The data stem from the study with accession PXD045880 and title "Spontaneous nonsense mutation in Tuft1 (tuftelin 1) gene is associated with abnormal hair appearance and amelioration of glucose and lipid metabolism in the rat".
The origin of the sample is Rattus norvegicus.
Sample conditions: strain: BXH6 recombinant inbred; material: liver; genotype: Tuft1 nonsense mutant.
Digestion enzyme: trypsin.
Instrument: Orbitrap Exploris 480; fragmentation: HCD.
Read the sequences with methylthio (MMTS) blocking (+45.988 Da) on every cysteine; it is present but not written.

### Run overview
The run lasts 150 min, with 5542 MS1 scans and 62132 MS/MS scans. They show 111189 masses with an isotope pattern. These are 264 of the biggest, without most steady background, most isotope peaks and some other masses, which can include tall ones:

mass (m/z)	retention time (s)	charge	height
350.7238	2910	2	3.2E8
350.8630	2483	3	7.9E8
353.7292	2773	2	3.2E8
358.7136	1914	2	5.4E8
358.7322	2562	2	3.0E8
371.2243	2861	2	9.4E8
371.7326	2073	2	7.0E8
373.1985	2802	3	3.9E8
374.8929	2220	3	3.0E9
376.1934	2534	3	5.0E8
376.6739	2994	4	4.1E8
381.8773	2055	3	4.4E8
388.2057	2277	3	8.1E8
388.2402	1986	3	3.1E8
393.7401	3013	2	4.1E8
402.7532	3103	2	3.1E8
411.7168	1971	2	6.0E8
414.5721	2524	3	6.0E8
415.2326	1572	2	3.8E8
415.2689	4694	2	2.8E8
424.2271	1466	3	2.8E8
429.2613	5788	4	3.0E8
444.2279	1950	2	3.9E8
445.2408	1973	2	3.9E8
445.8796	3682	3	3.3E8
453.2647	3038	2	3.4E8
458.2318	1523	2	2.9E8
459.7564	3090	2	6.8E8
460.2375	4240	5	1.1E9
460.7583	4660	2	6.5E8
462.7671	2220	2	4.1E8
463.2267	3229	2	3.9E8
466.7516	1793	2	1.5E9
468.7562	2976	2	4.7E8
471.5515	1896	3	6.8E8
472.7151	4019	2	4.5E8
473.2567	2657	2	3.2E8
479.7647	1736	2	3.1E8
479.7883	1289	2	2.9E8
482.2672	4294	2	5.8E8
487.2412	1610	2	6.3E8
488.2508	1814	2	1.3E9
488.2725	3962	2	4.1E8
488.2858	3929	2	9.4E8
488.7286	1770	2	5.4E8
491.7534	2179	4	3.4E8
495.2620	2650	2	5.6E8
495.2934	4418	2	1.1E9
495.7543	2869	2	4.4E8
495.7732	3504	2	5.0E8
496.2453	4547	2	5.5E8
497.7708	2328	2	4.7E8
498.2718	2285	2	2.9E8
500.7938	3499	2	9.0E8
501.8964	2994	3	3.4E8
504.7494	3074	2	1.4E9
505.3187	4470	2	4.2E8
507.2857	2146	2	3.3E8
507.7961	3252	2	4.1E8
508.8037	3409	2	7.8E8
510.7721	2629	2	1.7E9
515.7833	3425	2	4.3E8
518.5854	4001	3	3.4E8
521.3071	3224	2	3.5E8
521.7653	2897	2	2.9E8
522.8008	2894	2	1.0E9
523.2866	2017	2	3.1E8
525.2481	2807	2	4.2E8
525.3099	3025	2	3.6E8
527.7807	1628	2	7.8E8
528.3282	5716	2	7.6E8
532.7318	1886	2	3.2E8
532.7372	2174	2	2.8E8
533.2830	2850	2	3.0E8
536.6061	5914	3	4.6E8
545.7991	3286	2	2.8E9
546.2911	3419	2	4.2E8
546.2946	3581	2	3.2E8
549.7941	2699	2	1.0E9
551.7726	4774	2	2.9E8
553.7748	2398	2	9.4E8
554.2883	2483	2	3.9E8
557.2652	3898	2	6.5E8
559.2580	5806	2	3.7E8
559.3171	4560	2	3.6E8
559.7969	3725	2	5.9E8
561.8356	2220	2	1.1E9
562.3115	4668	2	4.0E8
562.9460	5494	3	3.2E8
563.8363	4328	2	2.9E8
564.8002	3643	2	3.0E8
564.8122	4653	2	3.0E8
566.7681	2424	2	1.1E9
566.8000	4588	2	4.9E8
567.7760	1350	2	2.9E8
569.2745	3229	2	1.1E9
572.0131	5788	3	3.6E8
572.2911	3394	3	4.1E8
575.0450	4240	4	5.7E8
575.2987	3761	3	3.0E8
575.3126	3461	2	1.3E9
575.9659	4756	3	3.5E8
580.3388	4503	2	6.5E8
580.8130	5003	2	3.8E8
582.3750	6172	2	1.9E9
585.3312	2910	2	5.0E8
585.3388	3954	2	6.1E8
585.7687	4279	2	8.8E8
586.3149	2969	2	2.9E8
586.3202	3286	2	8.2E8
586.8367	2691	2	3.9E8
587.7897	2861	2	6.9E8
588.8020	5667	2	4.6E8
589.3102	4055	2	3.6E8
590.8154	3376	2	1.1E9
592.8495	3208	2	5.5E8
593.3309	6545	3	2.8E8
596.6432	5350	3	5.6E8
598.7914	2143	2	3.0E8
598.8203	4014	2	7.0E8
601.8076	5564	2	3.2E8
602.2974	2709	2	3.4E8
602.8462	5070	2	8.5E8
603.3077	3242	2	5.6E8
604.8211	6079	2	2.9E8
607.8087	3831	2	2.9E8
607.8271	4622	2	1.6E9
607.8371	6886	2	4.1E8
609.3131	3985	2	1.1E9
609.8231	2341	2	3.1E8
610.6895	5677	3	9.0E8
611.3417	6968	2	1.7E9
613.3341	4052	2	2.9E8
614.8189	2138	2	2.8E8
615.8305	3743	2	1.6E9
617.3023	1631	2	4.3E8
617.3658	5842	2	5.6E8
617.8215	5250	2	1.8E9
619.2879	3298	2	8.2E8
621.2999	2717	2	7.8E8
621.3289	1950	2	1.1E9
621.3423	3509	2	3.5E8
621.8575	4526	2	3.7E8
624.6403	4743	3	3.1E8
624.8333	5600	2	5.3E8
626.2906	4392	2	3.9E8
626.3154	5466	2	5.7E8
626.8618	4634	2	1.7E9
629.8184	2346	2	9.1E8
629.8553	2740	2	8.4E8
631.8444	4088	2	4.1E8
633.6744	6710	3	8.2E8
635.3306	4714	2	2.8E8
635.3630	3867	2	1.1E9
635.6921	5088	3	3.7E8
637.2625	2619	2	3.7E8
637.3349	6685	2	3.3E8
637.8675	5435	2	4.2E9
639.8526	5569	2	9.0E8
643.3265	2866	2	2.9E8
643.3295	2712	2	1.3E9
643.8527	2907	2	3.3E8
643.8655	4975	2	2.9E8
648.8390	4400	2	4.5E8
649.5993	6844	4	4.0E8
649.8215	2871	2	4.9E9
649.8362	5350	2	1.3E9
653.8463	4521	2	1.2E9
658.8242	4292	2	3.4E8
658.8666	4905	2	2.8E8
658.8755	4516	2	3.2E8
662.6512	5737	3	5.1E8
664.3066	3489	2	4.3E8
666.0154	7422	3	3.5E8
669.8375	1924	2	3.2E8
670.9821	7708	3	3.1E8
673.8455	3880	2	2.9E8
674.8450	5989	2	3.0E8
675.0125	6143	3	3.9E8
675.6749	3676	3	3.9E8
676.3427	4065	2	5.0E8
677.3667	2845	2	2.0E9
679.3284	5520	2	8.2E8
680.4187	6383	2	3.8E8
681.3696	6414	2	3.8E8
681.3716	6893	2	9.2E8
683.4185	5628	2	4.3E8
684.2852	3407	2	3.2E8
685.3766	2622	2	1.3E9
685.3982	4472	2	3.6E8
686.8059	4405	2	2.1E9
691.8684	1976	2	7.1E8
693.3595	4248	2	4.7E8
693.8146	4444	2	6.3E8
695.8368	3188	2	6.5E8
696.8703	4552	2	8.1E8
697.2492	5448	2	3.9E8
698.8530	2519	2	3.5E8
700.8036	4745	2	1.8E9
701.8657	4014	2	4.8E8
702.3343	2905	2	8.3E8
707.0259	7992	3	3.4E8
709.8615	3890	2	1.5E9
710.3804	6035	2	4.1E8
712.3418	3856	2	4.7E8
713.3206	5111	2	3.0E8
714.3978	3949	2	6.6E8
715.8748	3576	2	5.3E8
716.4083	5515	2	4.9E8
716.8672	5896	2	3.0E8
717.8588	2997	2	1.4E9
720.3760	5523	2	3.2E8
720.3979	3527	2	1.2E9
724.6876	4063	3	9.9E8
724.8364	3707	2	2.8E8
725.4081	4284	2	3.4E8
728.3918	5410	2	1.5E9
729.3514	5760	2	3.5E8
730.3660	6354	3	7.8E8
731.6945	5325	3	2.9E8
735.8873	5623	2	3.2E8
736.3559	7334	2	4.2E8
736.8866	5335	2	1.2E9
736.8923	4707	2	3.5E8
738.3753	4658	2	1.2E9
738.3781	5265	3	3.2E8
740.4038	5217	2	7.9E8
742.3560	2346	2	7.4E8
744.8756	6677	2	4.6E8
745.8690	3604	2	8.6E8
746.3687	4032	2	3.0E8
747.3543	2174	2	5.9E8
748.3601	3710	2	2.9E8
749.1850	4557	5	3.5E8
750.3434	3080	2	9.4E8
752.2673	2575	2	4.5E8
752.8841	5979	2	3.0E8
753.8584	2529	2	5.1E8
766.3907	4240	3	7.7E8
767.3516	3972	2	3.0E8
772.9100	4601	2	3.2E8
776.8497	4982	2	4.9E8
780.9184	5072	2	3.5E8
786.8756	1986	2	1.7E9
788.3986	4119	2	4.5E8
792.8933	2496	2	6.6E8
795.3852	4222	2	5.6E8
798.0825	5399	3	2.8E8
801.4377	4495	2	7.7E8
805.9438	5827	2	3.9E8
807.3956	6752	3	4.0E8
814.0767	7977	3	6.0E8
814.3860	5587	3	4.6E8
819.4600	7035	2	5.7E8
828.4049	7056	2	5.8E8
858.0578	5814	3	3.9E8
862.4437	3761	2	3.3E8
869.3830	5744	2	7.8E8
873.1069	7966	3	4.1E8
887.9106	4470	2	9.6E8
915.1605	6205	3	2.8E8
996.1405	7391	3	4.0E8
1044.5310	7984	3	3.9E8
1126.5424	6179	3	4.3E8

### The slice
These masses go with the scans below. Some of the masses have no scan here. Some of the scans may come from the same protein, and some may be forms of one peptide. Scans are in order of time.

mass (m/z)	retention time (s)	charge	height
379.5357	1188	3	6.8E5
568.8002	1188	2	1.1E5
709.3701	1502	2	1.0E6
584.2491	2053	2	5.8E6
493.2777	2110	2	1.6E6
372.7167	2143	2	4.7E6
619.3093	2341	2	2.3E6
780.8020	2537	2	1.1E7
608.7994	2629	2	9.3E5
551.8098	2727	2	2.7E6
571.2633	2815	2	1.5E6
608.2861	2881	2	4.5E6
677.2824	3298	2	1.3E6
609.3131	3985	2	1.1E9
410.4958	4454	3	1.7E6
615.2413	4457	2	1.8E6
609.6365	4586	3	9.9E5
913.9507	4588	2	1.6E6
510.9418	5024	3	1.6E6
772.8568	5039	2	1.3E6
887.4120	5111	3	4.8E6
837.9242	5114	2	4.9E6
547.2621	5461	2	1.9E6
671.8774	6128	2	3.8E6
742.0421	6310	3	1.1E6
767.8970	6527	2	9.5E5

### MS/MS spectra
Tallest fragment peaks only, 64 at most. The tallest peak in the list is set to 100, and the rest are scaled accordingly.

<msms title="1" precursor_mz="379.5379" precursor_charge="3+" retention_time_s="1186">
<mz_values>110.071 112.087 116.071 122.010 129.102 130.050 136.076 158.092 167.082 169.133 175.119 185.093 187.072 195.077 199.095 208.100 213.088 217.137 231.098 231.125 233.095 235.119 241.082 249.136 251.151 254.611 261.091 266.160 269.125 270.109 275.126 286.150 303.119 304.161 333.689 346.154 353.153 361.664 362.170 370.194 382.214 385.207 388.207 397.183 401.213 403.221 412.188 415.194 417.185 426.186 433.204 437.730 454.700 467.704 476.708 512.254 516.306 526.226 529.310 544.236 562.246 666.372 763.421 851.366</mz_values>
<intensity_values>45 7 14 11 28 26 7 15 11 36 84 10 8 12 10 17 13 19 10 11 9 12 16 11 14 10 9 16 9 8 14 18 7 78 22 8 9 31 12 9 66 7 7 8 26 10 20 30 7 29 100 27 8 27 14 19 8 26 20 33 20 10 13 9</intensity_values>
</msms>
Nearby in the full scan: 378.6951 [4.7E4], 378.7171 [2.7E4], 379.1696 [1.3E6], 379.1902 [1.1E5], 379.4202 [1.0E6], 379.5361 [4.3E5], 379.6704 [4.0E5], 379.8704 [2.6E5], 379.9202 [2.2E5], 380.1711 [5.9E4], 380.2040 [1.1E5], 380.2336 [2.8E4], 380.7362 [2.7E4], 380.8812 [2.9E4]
Ion assignments: 175.119 is y1; 304.161 is y2; 401.213 is y3; 529.310 is y4; 666.372 is y5; 333.689 is y5^2; 763.421 is y6; 382.214 is y6^2; 512.254 is y8^2; 158.092 is y1-NH3; 286.150 is y2-H2O; 437.730 is y7-H2O^2; 217.137 is a2; 110.071 is immonium H; 112.087 is immonium R-NH3
ID: LMEPHKPER, probability 90%

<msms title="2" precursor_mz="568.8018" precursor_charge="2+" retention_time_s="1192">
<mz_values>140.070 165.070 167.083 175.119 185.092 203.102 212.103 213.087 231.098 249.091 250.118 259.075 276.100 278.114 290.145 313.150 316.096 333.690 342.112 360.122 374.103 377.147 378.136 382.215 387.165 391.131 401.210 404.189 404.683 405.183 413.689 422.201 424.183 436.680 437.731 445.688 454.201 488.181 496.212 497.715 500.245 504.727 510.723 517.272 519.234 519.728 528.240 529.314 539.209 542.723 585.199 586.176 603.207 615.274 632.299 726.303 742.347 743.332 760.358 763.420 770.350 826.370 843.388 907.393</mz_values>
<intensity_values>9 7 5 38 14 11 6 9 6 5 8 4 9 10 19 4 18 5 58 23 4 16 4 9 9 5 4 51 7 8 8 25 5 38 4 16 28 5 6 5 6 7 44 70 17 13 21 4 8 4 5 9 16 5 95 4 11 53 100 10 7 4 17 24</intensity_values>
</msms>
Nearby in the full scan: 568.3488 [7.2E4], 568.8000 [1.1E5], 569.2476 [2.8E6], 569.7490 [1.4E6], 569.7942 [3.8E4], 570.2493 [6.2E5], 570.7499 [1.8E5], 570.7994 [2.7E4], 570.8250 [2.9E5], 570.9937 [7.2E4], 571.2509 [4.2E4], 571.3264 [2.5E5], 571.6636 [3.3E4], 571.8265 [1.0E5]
The same neutral mass as scan 1, at another charge and at about the same time. Shared peaks include scan 1's y1, y3, y4, y5^2, y6 and y6^2.
Ion assignments: 175.119 is y1; 401.210 is y3; 529.314 is y4; 333.690 is y5^2; 763.420 is y6; 382.215 is y6^2; 437.731 is y7-H2O^2
ID: LMEPHKPER, probability 90%
Further peaks fit a co-eluting peptide: ETM(+15.99)QDLNDR (2+, m/z 569.25): 231.098 is b2; 290.145 is y2; 378.136 is b3; 404.189 is y3; 517.272 is y4; 632.299 is y5; 760.358 is y6; 907.393 is y7

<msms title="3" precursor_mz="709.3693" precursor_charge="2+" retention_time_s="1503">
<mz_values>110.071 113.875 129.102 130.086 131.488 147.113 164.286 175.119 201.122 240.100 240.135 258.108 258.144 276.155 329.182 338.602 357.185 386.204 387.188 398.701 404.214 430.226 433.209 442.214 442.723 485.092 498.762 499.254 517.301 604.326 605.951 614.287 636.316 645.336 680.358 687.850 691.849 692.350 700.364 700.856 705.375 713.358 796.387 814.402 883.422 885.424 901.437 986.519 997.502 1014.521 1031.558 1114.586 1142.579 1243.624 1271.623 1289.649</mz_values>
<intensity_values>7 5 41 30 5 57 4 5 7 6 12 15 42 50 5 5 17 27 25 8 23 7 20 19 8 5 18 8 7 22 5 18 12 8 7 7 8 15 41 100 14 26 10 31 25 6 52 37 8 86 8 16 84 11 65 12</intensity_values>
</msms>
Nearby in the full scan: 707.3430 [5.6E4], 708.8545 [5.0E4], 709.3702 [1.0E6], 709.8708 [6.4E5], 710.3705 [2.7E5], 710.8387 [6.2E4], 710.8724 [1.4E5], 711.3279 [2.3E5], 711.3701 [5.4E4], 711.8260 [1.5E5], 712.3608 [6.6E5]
Ion assignments: 147.113 is y1; 276.155 is y2; 404.214 is y3; 517.301 is y4; 604.326 is y5; 705.375 is y6; 357.185 is b3; 614.287 is b5; 713.358 is b6; 814.402 is b7; 901.437 is b8; 1014.521 is b9; 1142.579 is b10; 1271.623 is b11; 636.316 is b11^2; 129.102 is y1-H2O; 130.086 is y1-NH3; 258.144 is y2-H2O; 386.204 is y3-H2O; 387.188 is y3-NH3; 1243.624 is y11-H2O; 796.387 is b7-H2O; 398.701 is b7-H2O^2; 883.422 is b8-H2O; 442.214 is b8-H2O^2; 997.502 is b9-NH3; 498.762 is b9-H2O^2; 499.254 is b9-NH3^2; 986.519 is a9; 1114.586 is a10; 700.364 is parent-H2O^2; 700.856 is parent-NH3^2; 201.122 is internal-VT; 240.100 is internal-EQ-H2O; 258.108 is internal-EQ; 329.182 is internal-SLQ; 430.226 is internal-TSLQ
ID: RAEQEVTSLQEK, probability 99%

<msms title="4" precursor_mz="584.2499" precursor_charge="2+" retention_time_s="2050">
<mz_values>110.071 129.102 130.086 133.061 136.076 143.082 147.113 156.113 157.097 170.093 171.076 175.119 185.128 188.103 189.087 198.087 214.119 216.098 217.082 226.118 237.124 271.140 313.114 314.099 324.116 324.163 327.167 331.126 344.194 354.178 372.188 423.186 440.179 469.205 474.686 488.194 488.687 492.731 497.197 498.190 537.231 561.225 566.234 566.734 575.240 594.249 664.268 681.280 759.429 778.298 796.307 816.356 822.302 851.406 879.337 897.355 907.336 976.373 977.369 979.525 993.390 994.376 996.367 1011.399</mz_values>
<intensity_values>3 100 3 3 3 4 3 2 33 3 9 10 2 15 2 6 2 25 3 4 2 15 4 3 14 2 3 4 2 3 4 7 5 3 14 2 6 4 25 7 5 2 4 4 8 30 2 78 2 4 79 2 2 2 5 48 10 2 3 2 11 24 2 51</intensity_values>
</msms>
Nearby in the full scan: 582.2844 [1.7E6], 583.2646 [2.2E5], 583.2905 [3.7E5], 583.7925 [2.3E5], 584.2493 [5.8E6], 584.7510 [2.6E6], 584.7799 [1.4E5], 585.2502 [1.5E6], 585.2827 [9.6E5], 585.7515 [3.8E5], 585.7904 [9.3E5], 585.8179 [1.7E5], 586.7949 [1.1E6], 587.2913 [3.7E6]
Ion assignments: 175.119 is y1; 324.116 is y2; 423.186 is y3; 537.231 is y4; 594.249 is y5; 681.280 is y6; 796.307 is y7; 897.355 is y8; 1011.399 is y9; 157.097 is b2; 271.140 is b3; 372.188 is b4; 778.298 is y7-H2O; 879.337 is y8-H2O; 440.179 is y8-H2O^2; 994.376 is y9-NH3; 497.197 is y9-H2O^2; 354.178 is b4-H2O; 469.205 is b5-H2O; 129.102 is a2; 344.194 is a4; 575.240 is parent-H2O^2; 188.103 is internal-NT-CO; 189.087 is internal-TD-CO; 198.087 is internal-NT-H2O; 214.119 is internal-VN; 216.098 is internal-NT; 217.082 is internal-TD; 313.114 is internal-NTD-H2O; 331.126 is internal-NTD
ID: GVNTDSGNVCR, probability 99%

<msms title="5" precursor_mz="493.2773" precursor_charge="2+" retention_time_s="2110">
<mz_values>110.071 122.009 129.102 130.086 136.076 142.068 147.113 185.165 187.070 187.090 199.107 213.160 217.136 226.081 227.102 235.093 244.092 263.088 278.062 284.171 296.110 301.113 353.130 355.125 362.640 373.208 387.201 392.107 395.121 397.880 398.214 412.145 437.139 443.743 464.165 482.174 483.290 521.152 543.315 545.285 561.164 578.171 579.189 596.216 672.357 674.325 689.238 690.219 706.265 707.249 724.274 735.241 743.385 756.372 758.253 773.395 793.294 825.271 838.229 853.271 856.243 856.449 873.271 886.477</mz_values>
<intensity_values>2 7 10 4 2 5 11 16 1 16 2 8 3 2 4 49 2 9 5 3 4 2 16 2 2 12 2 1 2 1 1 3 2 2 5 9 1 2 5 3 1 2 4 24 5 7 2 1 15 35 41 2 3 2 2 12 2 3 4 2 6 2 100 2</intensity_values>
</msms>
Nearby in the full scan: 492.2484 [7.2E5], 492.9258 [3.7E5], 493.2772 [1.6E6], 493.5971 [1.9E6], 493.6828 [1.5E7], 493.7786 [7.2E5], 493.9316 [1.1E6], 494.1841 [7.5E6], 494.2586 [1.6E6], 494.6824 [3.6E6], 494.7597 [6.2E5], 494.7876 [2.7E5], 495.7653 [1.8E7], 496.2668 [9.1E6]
Ion assignments: 147.113 is y1; 284.171 is y2; 398.214 is y3; 545.285 is y4; 674.325 is y5; 773.395 is y6; 387.201 is y6^2; 886.477 is y7; 443.743 is y7^2; 213.160 is b2; 129.102 is y1-H2O; 130.086 is y1-NH3; 756.372 is y6-NH3; 185.165 is a2; 110.071 is immonium H
ID: VLVEFNHK, probability 90%
Further peaks fit a co-eluting peptide: LCQNEGCK (2+, m/z 493.68): 263.088 is b2; 296.110 is y2; 353.130 is y3; 482.174 is y4; 596.216 is y5; 724.274 is y6; 873.271 is y7

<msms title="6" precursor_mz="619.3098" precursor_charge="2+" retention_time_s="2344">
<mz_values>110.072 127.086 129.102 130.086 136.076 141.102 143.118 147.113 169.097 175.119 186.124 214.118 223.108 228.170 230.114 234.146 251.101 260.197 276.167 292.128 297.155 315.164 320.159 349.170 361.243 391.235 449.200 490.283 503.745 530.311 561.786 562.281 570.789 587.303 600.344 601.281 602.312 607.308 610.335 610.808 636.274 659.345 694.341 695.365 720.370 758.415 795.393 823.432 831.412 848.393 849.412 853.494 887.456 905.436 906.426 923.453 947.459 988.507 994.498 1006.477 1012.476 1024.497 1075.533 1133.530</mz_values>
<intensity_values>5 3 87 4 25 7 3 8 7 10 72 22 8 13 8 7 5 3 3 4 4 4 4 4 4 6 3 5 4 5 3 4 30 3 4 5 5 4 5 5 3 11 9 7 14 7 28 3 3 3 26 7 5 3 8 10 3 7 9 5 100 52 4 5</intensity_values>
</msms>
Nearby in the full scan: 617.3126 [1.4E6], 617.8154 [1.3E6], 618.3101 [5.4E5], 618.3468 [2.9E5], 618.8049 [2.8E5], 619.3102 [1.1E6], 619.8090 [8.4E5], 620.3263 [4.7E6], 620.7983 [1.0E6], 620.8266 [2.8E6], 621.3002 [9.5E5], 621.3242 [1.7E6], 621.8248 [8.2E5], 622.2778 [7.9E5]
Ion assignments: 147.113 is y1; 260.197 is y2; 361.243 is y3; 607.308 is y5; 694.341 is y6; 795.393 is y7; 923.453 is y8; 1024.497 is y9; 562.281 is y10^2; 214.118 is b2; 315.164 is b3; 129.102 is y1-H2O; 130.086 is y1-NH3; 905.436 is y8-H2O; 906.426 is y8-NH3; 1006.477 is y9-H2O; 503.745 is y9-H2O^2; 297.155 is b3-H2O; 186.124 is a2
ID: NVTQTSMDTLK, probability 99%

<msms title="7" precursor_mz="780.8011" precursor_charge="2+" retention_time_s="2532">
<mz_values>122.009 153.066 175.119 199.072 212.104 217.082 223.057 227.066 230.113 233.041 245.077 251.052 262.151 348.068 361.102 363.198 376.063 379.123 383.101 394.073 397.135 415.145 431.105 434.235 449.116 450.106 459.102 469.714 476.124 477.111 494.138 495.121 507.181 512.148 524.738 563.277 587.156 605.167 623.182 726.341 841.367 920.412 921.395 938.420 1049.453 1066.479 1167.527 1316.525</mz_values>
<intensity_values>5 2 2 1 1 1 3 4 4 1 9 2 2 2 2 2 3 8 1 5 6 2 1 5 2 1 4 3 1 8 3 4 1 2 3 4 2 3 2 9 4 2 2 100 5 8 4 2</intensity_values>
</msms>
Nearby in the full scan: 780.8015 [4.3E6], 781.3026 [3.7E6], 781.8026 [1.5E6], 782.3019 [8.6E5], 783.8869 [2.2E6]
Ion assignments: 175.119 is y1; 262.151 is y2; 363.198 is y3; 434.235 is y4; 563.277 is y5; 726.341 is y6; 841.367 is y7; 938.420 is y8; 469.714 is y8^2; 1066.479 is y9; 1167.527 is y10; 1316.525 is y11; 245.077 is b2; 394.073 is b3; 495.121 is b4; 623.182 is b5; 920.412 is y8-H2O; 921.395 is y8-NH3; 1049.453 is y9-NH3; 524.738 is y9-H2O^2; 227.066 is b2-H2O; 376.063 is b3-H2O; 477.111 is b4-H2O; 605.167 is b5-H2O; 217.082 is a2; 212.104 is internal-TQ-H2O; 223.057 is internal-CT-CO; 230.113 is internal-TQ; 233.041 is internal-CT-H2O; 251.052 is internal-CT; 494.138 is internal-DCTQ
ID: EDCTQPDYEATSR, probability 99%

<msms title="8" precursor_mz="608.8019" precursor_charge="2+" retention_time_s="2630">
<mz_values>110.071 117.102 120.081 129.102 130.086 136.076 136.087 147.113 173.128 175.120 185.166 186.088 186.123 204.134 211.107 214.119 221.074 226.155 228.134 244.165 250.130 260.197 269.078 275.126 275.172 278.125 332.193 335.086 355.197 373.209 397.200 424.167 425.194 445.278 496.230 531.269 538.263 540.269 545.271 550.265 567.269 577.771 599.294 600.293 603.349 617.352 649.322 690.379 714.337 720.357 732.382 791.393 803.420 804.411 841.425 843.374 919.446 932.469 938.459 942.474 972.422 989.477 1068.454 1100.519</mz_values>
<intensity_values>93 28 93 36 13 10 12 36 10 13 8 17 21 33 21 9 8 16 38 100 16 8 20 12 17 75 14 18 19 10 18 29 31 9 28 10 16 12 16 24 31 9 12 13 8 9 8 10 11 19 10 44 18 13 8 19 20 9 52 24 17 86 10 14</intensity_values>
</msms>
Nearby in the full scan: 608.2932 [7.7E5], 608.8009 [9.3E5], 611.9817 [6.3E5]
Ion assignments: 147.113 is y1; 260.197 is y2; 617.352 is y5; 732.382 is y6; 803.420 is y7; 932.469 is y8; 989.477 is y9; 228.134 is b2; 129.102 is y1-H2O; 130.086 is y1-NH3; 1100.519 is y10-NH3; 550.265 is y10-H2O^2; 211.107 is b2-NH3; 600.293 is parent-NH3^2
ID: VQGEADDLEIK, probability 90%
Further peaks fit a co-eluting peptide: FCDNSSAIQGK (2+, m/z 608.26): 204.134 is y2; 332.193 is y3; 445.278 is y4; 603.349 is y6; 690.379 is y7; 919.446 is y9; 1068.454 is y10

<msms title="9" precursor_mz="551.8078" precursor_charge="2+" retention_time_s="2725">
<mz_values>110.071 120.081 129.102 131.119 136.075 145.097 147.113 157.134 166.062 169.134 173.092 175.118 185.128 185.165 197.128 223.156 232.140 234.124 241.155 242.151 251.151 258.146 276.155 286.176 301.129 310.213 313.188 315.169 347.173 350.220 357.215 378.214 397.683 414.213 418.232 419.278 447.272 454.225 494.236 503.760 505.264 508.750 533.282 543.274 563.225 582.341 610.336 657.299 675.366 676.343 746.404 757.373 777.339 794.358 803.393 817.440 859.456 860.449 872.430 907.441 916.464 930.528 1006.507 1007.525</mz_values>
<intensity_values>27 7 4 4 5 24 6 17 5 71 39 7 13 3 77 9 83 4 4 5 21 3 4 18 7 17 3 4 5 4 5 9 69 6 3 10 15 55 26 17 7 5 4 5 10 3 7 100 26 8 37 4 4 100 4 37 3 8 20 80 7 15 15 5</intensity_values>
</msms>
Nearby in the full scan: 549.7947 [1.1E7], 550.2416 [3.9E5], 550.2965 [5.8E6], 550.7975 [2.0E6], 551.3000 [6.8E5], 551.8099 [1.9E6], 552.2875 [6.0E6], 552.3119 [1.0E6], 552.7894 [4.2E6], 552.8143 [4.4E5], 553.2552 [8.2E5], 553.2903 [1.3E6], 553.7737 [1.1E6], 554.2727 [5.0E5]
Ion assignments: 147.113 is y1; 276.155 is y2; 418.232 is y4; 505.264 is y5; 675.366 is y7; 746.404 is y8; 817.440 is y9; 930.528 is y10; 173.092 is b2; 286.176 is b3; 357.215 is b4; 129.102 is y1-H2O; 258.146 is y2-H2O; 145.097 is a2
ID: TALAAGLSAAEK, probability 99%

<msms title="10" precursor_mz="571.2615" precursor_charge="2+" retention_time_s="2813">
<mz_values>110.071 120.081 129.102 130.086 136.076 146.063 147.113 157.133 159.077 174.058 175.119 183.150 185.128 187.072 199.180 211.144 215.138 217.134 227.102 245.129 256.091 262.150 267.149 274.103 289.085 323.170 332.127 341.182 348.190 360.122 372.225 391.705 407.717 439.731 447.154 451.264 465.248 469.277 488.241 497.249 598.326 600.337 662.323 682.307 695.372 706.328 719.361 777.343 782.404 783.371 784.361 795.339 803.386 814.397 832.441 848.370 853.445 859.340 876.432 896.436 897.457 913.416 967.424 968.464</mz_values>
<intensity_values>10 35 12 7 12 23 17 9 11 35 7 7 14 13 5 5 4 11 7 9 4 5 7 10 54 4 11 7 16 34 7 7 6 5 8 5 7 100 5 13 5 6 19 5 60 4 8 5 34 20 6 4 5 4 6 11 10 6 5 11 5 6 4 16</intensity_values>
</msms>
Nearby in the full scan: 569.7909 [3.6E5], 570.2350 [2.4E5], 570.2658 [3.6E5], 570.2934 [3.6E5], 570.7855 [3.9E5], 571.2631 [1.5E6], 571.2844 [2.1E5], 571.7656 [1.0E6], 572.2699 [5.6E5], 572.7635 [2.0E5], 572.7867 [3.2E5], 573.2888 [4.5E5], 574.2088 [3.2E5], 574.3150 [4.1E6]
Ion assignments: 147.113 is y1; 372.225 is y3; 469.277 is y4; 695.372 is y6; 348.190 is y6^2; 782.404 is y7; 391.705 is y7^2; 853.445 is y8; 968.464 is y9; 174.058 is b1; 289.085 is b2; 360.122 is b3; 447.154 is b4; 129.102 is y1-H2O; 130.086 is y1-NH3; 451.264 is y4-H2O; 146.063 is a1; 332.127 is a3; 159.077 is internal-AS; 187.072 is internal-DA; 227.102 is internal-PE; 256.091 is internal-DAS-H2O; 274.103 is internal-DAS; 323.170 is internal-PPQ
ID: (+42.01)-MDASPEPPQK, probability 99%

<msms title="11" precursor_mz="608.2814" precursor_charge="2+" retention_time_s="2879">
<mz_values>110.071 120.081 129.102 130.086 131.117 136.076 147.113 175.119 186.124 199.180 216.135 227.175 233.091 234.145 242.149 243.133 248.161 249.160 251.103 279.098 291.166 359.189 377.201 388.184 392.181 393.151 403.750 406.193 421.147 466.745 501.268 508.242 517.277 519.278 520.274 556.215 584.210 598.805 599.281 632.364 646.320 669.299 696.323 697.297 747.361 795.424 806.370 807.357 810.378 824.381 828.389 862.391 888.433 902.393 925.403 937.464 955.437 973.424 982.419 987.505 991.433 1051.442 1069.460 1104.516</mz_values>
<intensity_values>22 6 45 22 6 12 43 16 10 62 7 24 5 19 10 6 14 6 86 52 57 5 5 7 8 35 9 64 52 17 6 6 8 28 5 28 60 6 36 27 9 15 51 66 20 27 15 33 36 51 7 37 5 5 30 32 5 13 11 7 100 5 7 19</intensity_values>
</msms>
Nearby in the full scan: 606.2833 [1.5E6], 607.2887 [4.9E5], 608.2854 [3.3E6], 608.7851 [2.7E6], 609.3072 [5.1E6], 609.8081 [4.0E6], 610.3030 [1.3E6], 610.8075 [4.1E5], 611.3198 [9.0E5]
Ion assignments: 147.113 is y1; 248.161 is y2; 377.201 is y3; 508.242 is y4; 696.323 is y6; 824.381 is y7; 937.464 is y8; 279.098 is b2; 392.181 is b3; 129.102 is y1-H2O; 130.086 is y1-NH3; 359.189 is y3-H2O; 806.370 is y7-H2O; 807.357 is y7-NH3; 1051.442 is b9-H2O; 251.103 is a2; 599.281 is parent-H2O^2; 136.076 is immonium Y
ID: DYIQSTMETK, probability 99%

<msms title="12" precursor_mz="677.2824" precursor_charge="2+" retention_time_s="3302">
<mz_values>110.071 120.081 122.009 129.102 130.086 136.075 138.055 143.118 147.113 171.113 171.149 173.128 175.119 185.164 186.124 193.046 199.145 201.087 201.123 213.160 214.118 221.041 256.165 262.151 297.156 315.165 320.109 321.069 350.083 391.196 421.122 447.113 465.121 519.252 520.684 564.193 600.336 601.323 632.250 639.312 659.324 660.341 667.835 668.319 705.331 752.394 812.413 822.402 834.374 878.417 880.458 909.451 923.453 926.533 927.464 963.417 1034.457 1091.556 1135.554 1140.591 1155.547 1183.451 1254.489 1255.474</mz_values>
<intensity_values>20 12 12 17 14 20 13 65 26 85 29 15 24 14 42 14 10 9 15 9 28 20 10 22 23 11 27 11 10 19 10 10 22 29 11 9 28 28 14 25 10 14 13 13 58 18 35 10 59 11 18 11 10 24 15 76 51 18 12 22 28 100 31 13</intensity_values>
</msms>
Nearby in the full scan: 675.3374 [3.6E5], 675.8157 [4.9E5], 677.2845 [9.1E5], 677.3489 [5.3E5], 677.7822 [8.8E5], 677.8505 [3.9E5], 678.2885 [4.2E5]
Ion assignments: 175.119 is y1; 262.151 is y2; 391.196 is y3; 519.252 is y4; 705.331 is y5; 834.374 is y6; 963.417 is y7; 1034.457 is y8; 1183.451 is y9; 1254.489 is y10; 171.113 is b2; 320.109 is b3; 143.118 is a2; 193.046 is internal-AC-CO; 201.087 is internal-AE; 221.041 is internal-AC; 350.083 is internal-CAE; 421.122 is internal-ACAE
ID: VACAEEWQESR, probability 99%

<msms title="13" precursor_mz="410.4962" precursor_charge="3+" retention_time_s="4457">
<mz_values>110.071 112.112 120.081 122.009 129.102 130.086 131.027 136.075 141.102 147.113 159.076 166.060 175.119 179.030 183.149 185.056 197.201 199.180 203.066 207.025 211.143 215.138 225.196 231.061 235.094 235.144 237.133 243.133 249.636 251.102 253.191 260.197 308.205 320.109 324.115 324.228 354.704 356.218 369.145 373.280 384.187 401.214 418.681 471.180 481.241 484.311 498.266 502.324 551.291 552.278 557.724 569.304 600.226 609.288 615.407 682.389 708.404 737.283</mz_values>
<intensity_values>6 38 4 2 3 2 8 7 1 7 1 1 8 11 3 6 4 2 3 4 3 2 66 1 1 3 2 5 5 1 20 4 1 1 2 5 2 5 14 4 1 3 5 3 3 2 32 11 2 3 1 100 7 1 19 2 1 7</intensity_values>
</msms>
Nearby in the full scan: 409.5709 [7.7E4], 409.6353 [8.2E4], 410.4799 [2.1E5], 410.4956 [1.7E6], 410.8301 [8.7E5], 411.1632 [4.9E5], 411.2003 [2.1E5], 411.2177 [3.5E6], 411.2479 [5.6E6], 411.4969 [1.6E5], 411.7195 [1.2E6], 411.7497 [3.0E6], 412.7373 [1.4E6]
Ion assignments: 175.119 is y1; 324.115 is y2; 471.180 is y3; 600.226 is y4; 737.283 is y5; 369.145 is y5^2; 418.681 is y6^2; 557.724 is y8^2; 231.061 is b2; 203.066 is a2; 110.071 is immonium H; 120.081 is immonium F; 136.075 is immonium Y
ID: DDYVHEFCR, probability 90%
Further peaks fit a co-eluting peptide: GCLELIK (2+, m/z 411.22): 147.113 is y1; 207.025 is b2; 260.197 is y2; 320.109 is b3; 373.280 is y3; 502.324 is y4; 615.407 is y5

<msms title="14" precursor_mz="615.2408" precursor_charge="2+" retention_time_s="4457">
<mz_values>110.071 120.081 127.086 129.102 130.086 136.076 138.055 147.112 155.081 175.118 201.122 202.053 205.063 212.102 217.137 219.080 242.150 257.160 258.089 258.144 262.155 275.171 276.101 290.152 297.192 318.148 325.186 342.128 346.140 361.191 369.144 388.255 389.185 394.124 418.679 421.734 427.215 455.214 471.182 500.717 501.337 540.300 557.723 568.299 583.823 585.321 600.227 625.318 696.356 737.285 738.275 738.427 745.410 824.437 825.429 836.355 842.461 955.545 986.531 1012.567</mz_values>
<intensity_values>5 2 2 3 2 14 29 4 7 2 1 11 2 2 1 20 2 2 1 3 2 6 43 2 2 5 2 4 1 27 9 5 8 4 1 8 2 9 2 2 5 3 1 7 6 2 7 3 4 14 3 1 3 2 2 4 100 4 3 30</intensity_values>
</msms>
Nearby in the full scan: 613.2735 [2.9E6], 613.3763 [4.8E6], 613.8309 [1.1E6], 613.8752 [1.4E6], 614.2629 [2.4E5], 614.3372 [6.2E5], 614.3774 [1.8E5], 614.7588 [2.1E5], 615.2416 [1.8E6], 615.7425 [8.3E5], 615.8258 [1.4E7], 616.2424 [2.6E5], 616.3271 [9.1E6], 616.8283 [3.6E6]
Same neutral mass as scan 13, at another charge and at about the same time. Recurring here: scan 13's y1, y3, y4, y5, y5^2, y6^2 and y8^2.
Ion assignments: 175.118 is y1; 471.182 is y3; 600.227 is y4; 737.285 is y5; 369.144 is y5^2; 836.355 is y6; 418.679 is y6^2; 557.723 is y8^2; 394.124 is b3; 110.071 is immonium H; 120.081 is immonium F; 136.076 is immonium Y
ID: DDYVHEFCR, probability 90%
Further peaks fit a co-eluting peptide: AM(+15.99)GLPEDLIQK (2+, m/z 615.83): 147.112 is y1; 219.080 is b2; 275.171 is y2; 276.101 is b3; 388.255 is y3; 389.185 is b4; 501.337 is y4; 745.410 is y6; 842.461 is y7; 955.545 is y8; 1012.567 is y9

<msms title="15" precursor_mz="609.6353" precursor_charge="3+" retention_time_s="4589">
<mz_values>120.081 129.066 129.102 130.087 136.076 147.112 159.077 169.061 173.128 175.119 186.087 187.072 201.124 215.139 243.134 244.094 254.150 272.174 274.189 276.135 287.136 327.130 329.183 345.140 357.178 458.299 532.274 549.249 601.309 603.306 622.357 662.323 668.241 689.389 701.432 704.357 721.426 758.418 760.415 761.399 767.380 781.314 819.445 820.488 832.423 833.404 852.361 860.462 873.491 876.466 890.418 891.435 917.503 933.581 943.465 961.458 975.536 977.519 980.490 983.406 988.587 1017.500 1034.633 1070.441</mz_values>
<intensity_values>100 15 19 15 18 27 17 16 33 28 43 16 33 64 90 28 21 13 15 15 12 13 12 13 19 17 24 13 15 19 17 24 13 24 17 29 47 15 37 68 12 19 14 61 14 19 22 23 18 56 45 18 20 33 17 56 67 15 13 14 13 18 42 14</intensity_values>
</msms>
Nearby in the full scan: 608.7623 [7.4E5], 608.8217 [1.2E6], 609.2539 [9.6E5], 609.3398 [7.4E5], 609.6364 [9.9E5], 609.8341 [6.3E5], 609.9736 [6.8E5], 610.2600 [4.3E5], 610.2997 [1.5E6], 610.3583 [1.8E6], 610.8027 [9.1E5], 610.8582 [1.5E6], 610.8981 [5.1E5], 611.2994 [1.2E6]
Ion assignments: 175.119 is y1; 274.189 is y2; 532.274 is y4; 603.306 is y5; 704.357 is y6; 833.404 is y7; 890.418 is y8; 961.458 is y9; 159.077 is b2; 767.380 is b7; 943.465 is y9-H2O; 254.150 is b3-H2O; 357.178 is internal-VAGE; 120.081 is immonium F; 136.076 is immonium Y
ID: ASIYGQFVAGETAEEVR, probability 99%

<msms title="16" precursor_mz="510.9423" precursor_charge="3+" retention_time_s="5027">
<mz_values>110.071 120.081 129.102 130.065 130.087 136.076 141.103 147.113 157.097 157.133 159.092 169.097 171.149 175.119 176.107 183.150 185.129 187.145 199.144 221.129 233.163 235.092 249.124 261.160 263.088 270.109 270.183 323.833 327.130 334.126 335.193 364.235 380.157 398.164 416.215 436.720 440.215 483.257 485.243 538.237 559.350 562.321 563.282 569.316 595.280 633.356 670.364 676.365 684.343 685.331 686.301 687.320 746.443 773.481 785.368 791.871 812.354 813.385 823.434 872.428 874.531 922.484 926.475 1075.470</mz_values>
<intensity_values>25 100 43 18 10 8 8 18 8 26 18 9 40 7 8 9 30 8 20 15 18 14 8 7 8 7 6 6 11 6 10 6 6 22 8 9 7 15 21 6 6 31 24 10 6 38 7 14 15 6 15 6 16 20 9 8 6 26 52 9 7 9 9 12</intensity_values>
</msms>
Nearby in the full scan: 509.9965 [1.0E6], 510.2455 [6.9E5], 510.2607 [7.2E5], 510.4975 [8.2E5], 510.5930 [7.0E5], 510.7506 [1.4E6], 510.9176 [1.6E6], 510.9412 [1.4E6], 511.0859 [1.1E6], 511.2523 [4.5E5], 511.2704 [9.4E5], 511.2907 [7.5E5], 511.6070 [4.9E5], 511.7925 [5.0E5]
Ion assignments: 147.113 is y1; 335.193 is y3; 562.321 is y6; 633.356 is y7; 746.443 is y8; 686.301 is b7; 785.368 is b8; 129.102 is y1-H2O; 130.087 is y1-NH3
ID: LGEDAEAVLAGAVSTK, probability 90%
Further peaks fit a co-eluting peptide: GVIALCIEDGSIHR (3+, m/z 510.26): 157.097 is b2; 175.119 is y1; 270.183 is b3; 569.316 is y5; 684.343 is y6; 813.385 is y7; 926.475 is y8; 1075.470 is y9

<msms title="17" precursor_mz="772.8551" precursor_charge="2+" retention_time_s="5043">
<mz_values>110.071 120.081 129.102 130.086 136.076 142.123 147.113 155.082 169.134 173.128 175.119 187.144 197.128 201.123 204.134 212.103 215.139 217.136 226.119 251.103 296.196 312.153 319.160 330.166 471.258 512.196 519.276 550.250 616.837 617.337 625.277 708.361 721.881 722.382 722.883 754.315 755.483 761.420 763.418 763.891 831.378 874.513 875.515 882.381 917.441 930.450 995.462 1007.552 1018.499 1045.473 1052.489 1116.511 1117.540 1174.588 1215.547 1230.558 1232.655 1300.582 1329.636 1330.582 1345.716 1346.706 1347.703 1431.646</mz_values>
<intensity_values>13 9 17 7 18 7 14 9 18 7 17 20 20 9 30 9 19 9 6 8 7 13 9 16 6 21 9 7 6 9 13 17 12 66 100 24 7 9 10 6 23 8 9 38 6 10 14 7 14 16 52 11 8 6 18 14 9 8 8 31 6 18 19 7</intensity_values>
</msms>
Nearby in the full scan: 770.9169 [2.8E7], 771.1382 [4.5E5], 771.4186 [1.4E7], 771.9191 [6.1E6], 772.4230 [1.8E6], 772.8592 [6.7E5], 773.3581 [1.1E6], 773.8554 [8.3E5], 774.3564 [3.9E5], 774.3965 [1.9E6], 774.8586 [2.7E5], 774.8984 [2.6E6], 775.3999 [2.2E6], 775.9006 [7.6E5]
Ion assignments: 175.119 is y1; 512.196 is y4; 625.277 is y5; 754.315 is y6; 882.381 is y7; 995.462 is y8; 1052.489 is y9; 1215.547 is y10; 1330.582 is y11; 215.139 is b2; 330.166 is b3; 550.250 is b5; 197.128 is b2-H2O; 312.153 is b3-H2O; 187.144 is a2; 136.076 is immonium Y
ID: LTDYGLQEISTCR, probability 99%

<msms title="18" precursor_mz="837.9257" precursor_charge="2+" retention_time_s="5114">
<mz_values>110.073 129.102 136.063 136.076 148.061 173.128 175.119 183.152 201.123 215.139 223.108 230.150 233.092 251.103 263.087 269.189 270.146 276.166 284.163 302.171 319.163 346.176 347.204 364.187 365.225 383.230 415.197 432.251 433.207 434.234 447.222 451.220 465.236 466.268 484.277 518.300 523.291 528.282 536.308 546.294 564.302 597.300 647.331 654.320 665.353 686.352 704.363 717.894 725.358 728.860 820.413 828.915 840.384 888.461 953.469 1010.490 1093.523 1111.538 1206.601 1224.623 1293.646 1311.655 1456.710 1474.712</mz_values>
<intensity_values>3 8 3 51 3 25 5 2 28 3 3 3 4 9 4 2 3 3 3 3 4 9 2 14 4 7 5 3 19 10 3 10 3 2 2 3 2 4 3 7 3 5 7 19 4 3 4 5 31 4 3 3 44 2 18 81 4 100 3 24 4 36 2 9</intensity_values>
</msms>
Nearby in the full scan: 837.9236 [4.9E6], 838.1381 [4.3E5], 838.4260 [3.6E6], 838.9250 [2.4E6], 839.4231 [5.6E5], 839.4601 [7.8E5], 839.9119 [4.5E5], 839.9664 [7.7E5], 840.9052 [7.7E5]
Ion assignments: 175.119 is y1; 276.166 is y2; 347.204 is y3; 434.234 is y4; 597.300 is y5; 654.320 is y6; 725.358 is y7; 840.384 is y8; 953.469 is y9; 1010.490 is y10; 1111.538 is y11; 1224.623 is y12; 1311.655 is y13; 1474.712 is y14; 201.123 is b2; 364.187 is b3; 451.220 is b4; 564.302 is b5; 665.353 is b6; 1093.523 is y11-H2O; 1206.601 is y12-H2O; 1293.646 is y13-H2O; 1456.710 is y14-H2O; 728.860 is y14-H2O^2; 346.176 is b3-H2O; 433.207 is b4-H2O; 546.294 is b5-H2O; 704.363 is b7-H2O; 173.128 is a2; 536.308 is a5; 828.915 is parent-H2O^2; 215.139 is internal-LT; 223.108 is internal-YS-CO; 233.092 is internal-YS-H2O; 251.103 is internal-YS; 284.163 is internal-SLT-H2O; 302.171 is internal-SLT; 465.236 is internal-YSLT; 136.076 is immonium Y
ID: SLYSLTGLDAGYSATR, probability 99%

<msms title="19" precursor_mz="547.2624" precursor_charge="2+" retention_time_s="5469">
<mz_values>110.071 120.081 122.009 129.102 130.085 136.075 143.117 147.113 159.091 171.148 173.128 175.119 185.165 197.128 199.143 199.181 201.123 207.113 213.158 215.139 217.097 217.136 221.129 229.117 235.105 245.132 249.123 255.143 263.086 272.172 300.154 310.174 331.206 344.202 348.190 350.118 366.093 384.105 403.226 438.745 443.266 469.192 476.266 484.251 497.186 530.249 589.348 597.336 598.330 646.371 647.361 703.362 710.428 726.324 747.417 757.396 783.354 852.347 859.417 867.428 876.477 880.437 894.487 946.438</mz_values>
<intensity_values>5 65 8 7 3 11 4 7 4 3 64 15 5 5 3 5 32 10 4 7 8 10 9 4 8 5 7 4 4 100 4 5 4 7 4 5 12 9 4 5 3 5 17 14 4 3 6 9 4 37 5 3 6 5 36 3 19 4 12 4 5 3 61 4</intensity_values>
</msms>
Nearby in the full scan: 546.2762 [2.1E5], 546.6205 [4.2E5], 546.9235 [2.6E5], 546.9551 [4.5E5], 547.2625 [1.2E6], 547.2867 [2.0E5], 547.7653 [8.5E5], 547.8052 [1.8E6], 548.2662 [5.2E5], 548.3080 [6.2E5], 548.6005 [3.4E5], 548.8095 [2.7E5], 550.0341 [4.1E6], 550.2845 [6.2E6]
Ion assignments: 175.119 is y1; 272.172 is y2; 484.251 is y4; 597.336 is y5; 859.417 is y7; 235.105 is b2; 384.105 is b3; 497.186 is b4; 255.143 is y2-NH3; 217.097 is b2-H2O; 366.093 is b3-H2O; 207.113 is a2; 469.192 is a4; 350.118 is internal-SCL; 120.081 is immonium F
ID: FSCLLPDPR, probability 99%
Further peaks fit a co-eluting peptide: SIFTGIGLMR (2+, m/z 547.81): 201.123 is b2; 348.190 is b3; 476.266 is y4; 589.348 is y5; 646.371 is y6; 747.417 is y7; 894.487 is y8

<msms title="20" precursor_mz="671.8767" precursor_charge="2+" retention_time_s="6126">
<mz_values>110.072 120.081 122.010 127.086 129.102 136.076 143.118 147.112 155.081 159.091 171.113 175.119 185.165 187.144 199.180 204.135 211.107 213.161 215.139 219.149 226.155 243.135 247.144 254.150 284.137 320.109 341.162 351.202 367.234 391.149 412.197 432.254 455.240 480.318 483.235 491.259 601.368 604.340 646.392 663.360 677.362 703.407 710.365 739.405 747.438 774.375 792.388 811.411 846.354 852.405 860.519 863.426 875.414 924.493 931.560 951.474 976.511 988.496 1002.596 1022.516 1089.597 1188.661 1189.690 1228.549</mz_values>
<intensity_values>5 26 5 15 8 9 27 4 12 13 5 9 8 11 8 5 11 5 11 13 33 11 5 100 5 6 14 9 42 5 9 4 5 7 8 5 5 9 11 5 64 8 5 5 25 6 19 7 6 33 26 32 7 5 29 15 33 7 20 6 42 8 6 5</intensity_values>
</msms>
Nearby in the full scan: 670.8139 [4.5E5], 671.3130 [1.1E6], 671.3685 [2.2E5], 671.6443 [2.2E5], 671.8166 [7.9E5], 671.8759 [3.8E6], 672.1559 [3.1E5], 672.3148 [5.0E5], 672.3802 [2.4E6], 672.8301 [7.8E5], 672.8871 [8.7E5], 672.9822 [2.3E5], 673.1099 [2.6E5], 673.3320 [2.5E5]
Ion assignments: 175.119 is y1; 432.254 is y4; 646.392 is y6; 747.438 is y7; 860.519 is y8; 931.560 is y9; 1002.596 is y10; 1188.661 is y11; 155.081 is b2; 341.162 is b3; 412.197 is b4; 483.235 is b5; 127.086 is a2; 455.240 is a5; 663.360 is parent-NH3^2; 159.091 is immonium W
ID: GPWAALTTLSGLR, probability 99%
Further peaks fit a co-eluting peptide: LGCAVCVLTGASR (2+, m/z 671.31): 171.113 is b2; 320.109 is b3; 391.149 is b4; 491.259 is y5; 604.340 is y6; 703.407 is y7; 852.405 is y8; 951.474 is y9; 1022.516 is y10

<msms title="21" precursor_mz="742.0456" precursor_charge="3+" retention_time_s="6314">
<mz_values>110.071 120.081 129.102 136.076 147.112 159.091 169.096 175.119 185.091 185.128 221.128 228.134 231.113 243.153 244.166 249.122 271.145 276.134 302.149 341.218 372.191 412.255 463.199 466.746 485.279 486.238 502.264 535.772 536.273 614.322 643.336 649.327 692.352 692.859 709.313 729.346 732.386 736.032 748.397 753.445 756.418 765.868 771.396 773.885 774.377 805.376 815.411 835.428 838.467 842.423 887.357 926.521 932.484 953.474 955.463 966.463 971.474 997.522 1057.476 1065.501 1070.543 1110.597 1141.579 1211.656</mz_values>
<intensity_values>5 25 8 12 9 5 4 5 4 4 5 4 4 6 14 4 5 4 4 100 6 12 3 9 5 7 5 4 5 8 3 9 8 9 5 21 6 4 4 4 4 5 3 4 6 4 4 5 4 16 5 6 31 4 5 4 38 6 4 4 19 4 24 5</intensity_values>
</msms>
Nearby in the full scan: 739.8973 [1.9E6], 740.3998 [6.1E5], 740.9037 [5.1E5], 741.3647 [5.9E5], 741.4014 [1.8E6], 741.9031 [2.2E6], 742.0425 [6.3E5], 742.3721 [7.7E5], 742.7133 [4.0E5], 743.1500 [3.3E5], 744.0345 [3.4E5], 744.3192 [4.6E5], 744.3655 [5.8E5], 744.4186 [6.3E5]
Ion assignments: 147.112 is y1; 244.166 is y2; 502.264 is y5; 649.327 is y6; 748.397 is y7; 835.428 is y8; 932.484 is y9; 466.746 is y9^2; 249.122 is b2; 1065.501 is b10; 129.102 is y1-H2O; 1141.579 is y11-H2O; 692.859 is y13-NH3^2; 231.113 is b2-H2O; 302.149 is b3-H2O; 805.376 is b8-H2O; 221.128 is a2; 736.032 is parent-H2O^3; 120.081 is immonium F
ID: FTALSSESIENLPSVFGSNPK, probability 90%

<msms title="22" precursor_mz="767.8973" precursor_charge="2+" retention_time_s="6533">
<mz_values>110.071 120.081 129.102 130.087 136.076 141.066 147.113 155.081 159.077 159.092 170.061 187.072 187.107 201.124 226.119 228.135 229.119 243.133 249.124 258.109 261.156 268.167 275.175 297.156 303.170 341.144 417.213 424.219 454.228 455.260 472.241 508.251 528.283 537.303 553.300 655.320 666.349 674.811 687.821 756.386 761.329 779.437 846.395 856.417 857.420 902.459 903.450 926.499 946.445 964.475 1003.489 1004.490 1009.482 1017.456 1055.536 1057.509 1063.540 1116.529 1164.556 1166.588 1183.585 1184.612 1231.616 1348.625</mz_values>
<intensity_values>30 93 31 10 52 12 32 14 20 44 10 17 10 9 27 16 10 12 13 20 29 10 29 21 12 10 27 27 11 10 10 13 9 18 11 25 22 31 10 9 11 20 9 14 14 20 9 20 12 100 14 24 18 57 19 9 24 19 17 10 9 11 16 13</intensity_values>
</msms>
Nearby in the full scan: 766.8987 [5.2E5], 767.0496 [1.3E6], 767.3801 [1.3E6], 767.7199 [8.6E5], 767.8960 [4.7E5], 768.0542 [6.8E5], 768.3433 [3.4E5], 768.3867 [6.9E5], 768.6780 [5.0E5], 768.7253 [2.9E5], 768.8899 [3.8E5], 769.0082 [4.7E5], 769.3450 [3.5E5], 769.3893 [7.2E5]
Ion assignments: 964.475 is y8; 1063.540 is y9; 187.072 is b2; 472.241 is b5; 666.349 is y12-NH3^2; 341.144 is b4-H2O; 454.228 is b5-H2O; 553.300 is b6-H2O; 159.077 is a2; 268.167 is internal-GLP; 417.213 is internal-VPYG; 528.283 is internal-PYGLP; 136.076 is immonium Y
ID: EGTALVPYGLPCIR, probability 60% or other, probability 40%

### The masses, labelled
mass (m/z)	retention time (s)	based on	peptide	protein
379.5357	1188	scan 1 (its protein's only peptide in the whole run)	LMEPHKPER	Ppm1f (rests on one peptide)
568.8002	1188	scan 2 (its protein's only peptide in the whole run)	LMEPHKPER	Ppm1f (rests on one peptide)
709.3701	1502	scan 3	RAEQEVTSLQEK	Evi5
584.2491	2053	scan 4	GVNTDSGNVCR	Pepd
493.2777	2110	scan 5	VLVEFNHK	Commd10
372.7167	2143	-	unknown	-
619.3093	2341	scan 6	NVTQTSMDTLK	Rab3gap2
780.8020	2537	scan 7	EDCTQPDYEATSR	Prodh2
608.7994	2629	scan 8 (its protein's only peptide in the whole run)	VQGEADDLEIK	Akap5 (rests on one peptide)
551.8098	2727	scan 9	TALAAGLSAAEK	Ccdc93
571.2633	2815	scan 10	(+42.01)-MDASPEPPQK	Slc26a1
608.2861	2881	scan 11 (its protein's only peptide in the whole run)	DYIQSTMETK	Tp53rka (rests on one peptide)
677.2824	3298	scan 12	VACAEEWQESR	Tiprl
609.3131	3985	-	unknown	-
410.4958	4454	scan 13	DDYVHEFCR	NEDD8-activating enzyme E1 regulatory subunit (A6JXV3)
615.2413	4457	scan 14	DDYVHEFCR	NEDD8-activating enzyme E1 regulatory subunit (A6JXV3)
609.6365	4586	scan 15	ASIYGQFVAGETAEEVR	Prodh2
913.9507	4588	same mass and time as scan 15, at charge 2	ASIYGQFVAGETAEEVR	Prodh2
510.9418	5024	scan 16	LGEDAEAVLAGAVSTK	Slc25a42
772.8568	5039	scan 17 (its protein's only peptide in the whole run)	LTDYGLQEISTCR	Stambp (rests on one peptide)
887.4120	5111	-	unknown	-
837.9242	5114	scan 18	SLYSLTGLDAGYSATR	Slc26a1
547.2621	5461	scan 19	FSCLLPDPR	Gbf1
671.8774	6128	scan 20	GPWAALTTLSGLR	Rusf1
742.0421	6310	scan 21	FTALSSESIENLPSVFGSNPK	Gbf1
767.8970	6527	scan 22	EGTALVPYGLPCIR (uncertain)	Gbf1, if the peptide is right

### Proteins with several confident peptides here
- Scans 7 and 15: 2 peptides of Hydroxyproline dehydrogenase (Prodh2, Q2V057). These scans cover residues 78-94 and 321-333 of its 456 residues.
- Scans 10 and 18: 2 peptides of Sulfate anion transporter 1 (Slc26a1, P45380). These scans cover residues 1-10 and 561-576 of its 703 residues.
- Scans 19 and 21: 2 peptides of Golgi brefeldin A resistant guanine nucleotide exchange factor 1 (Gbf1, F1M8X9). These scans cover residues 684-692 and 985-1005 of its 1862 residues. Scan 22 may belong here too.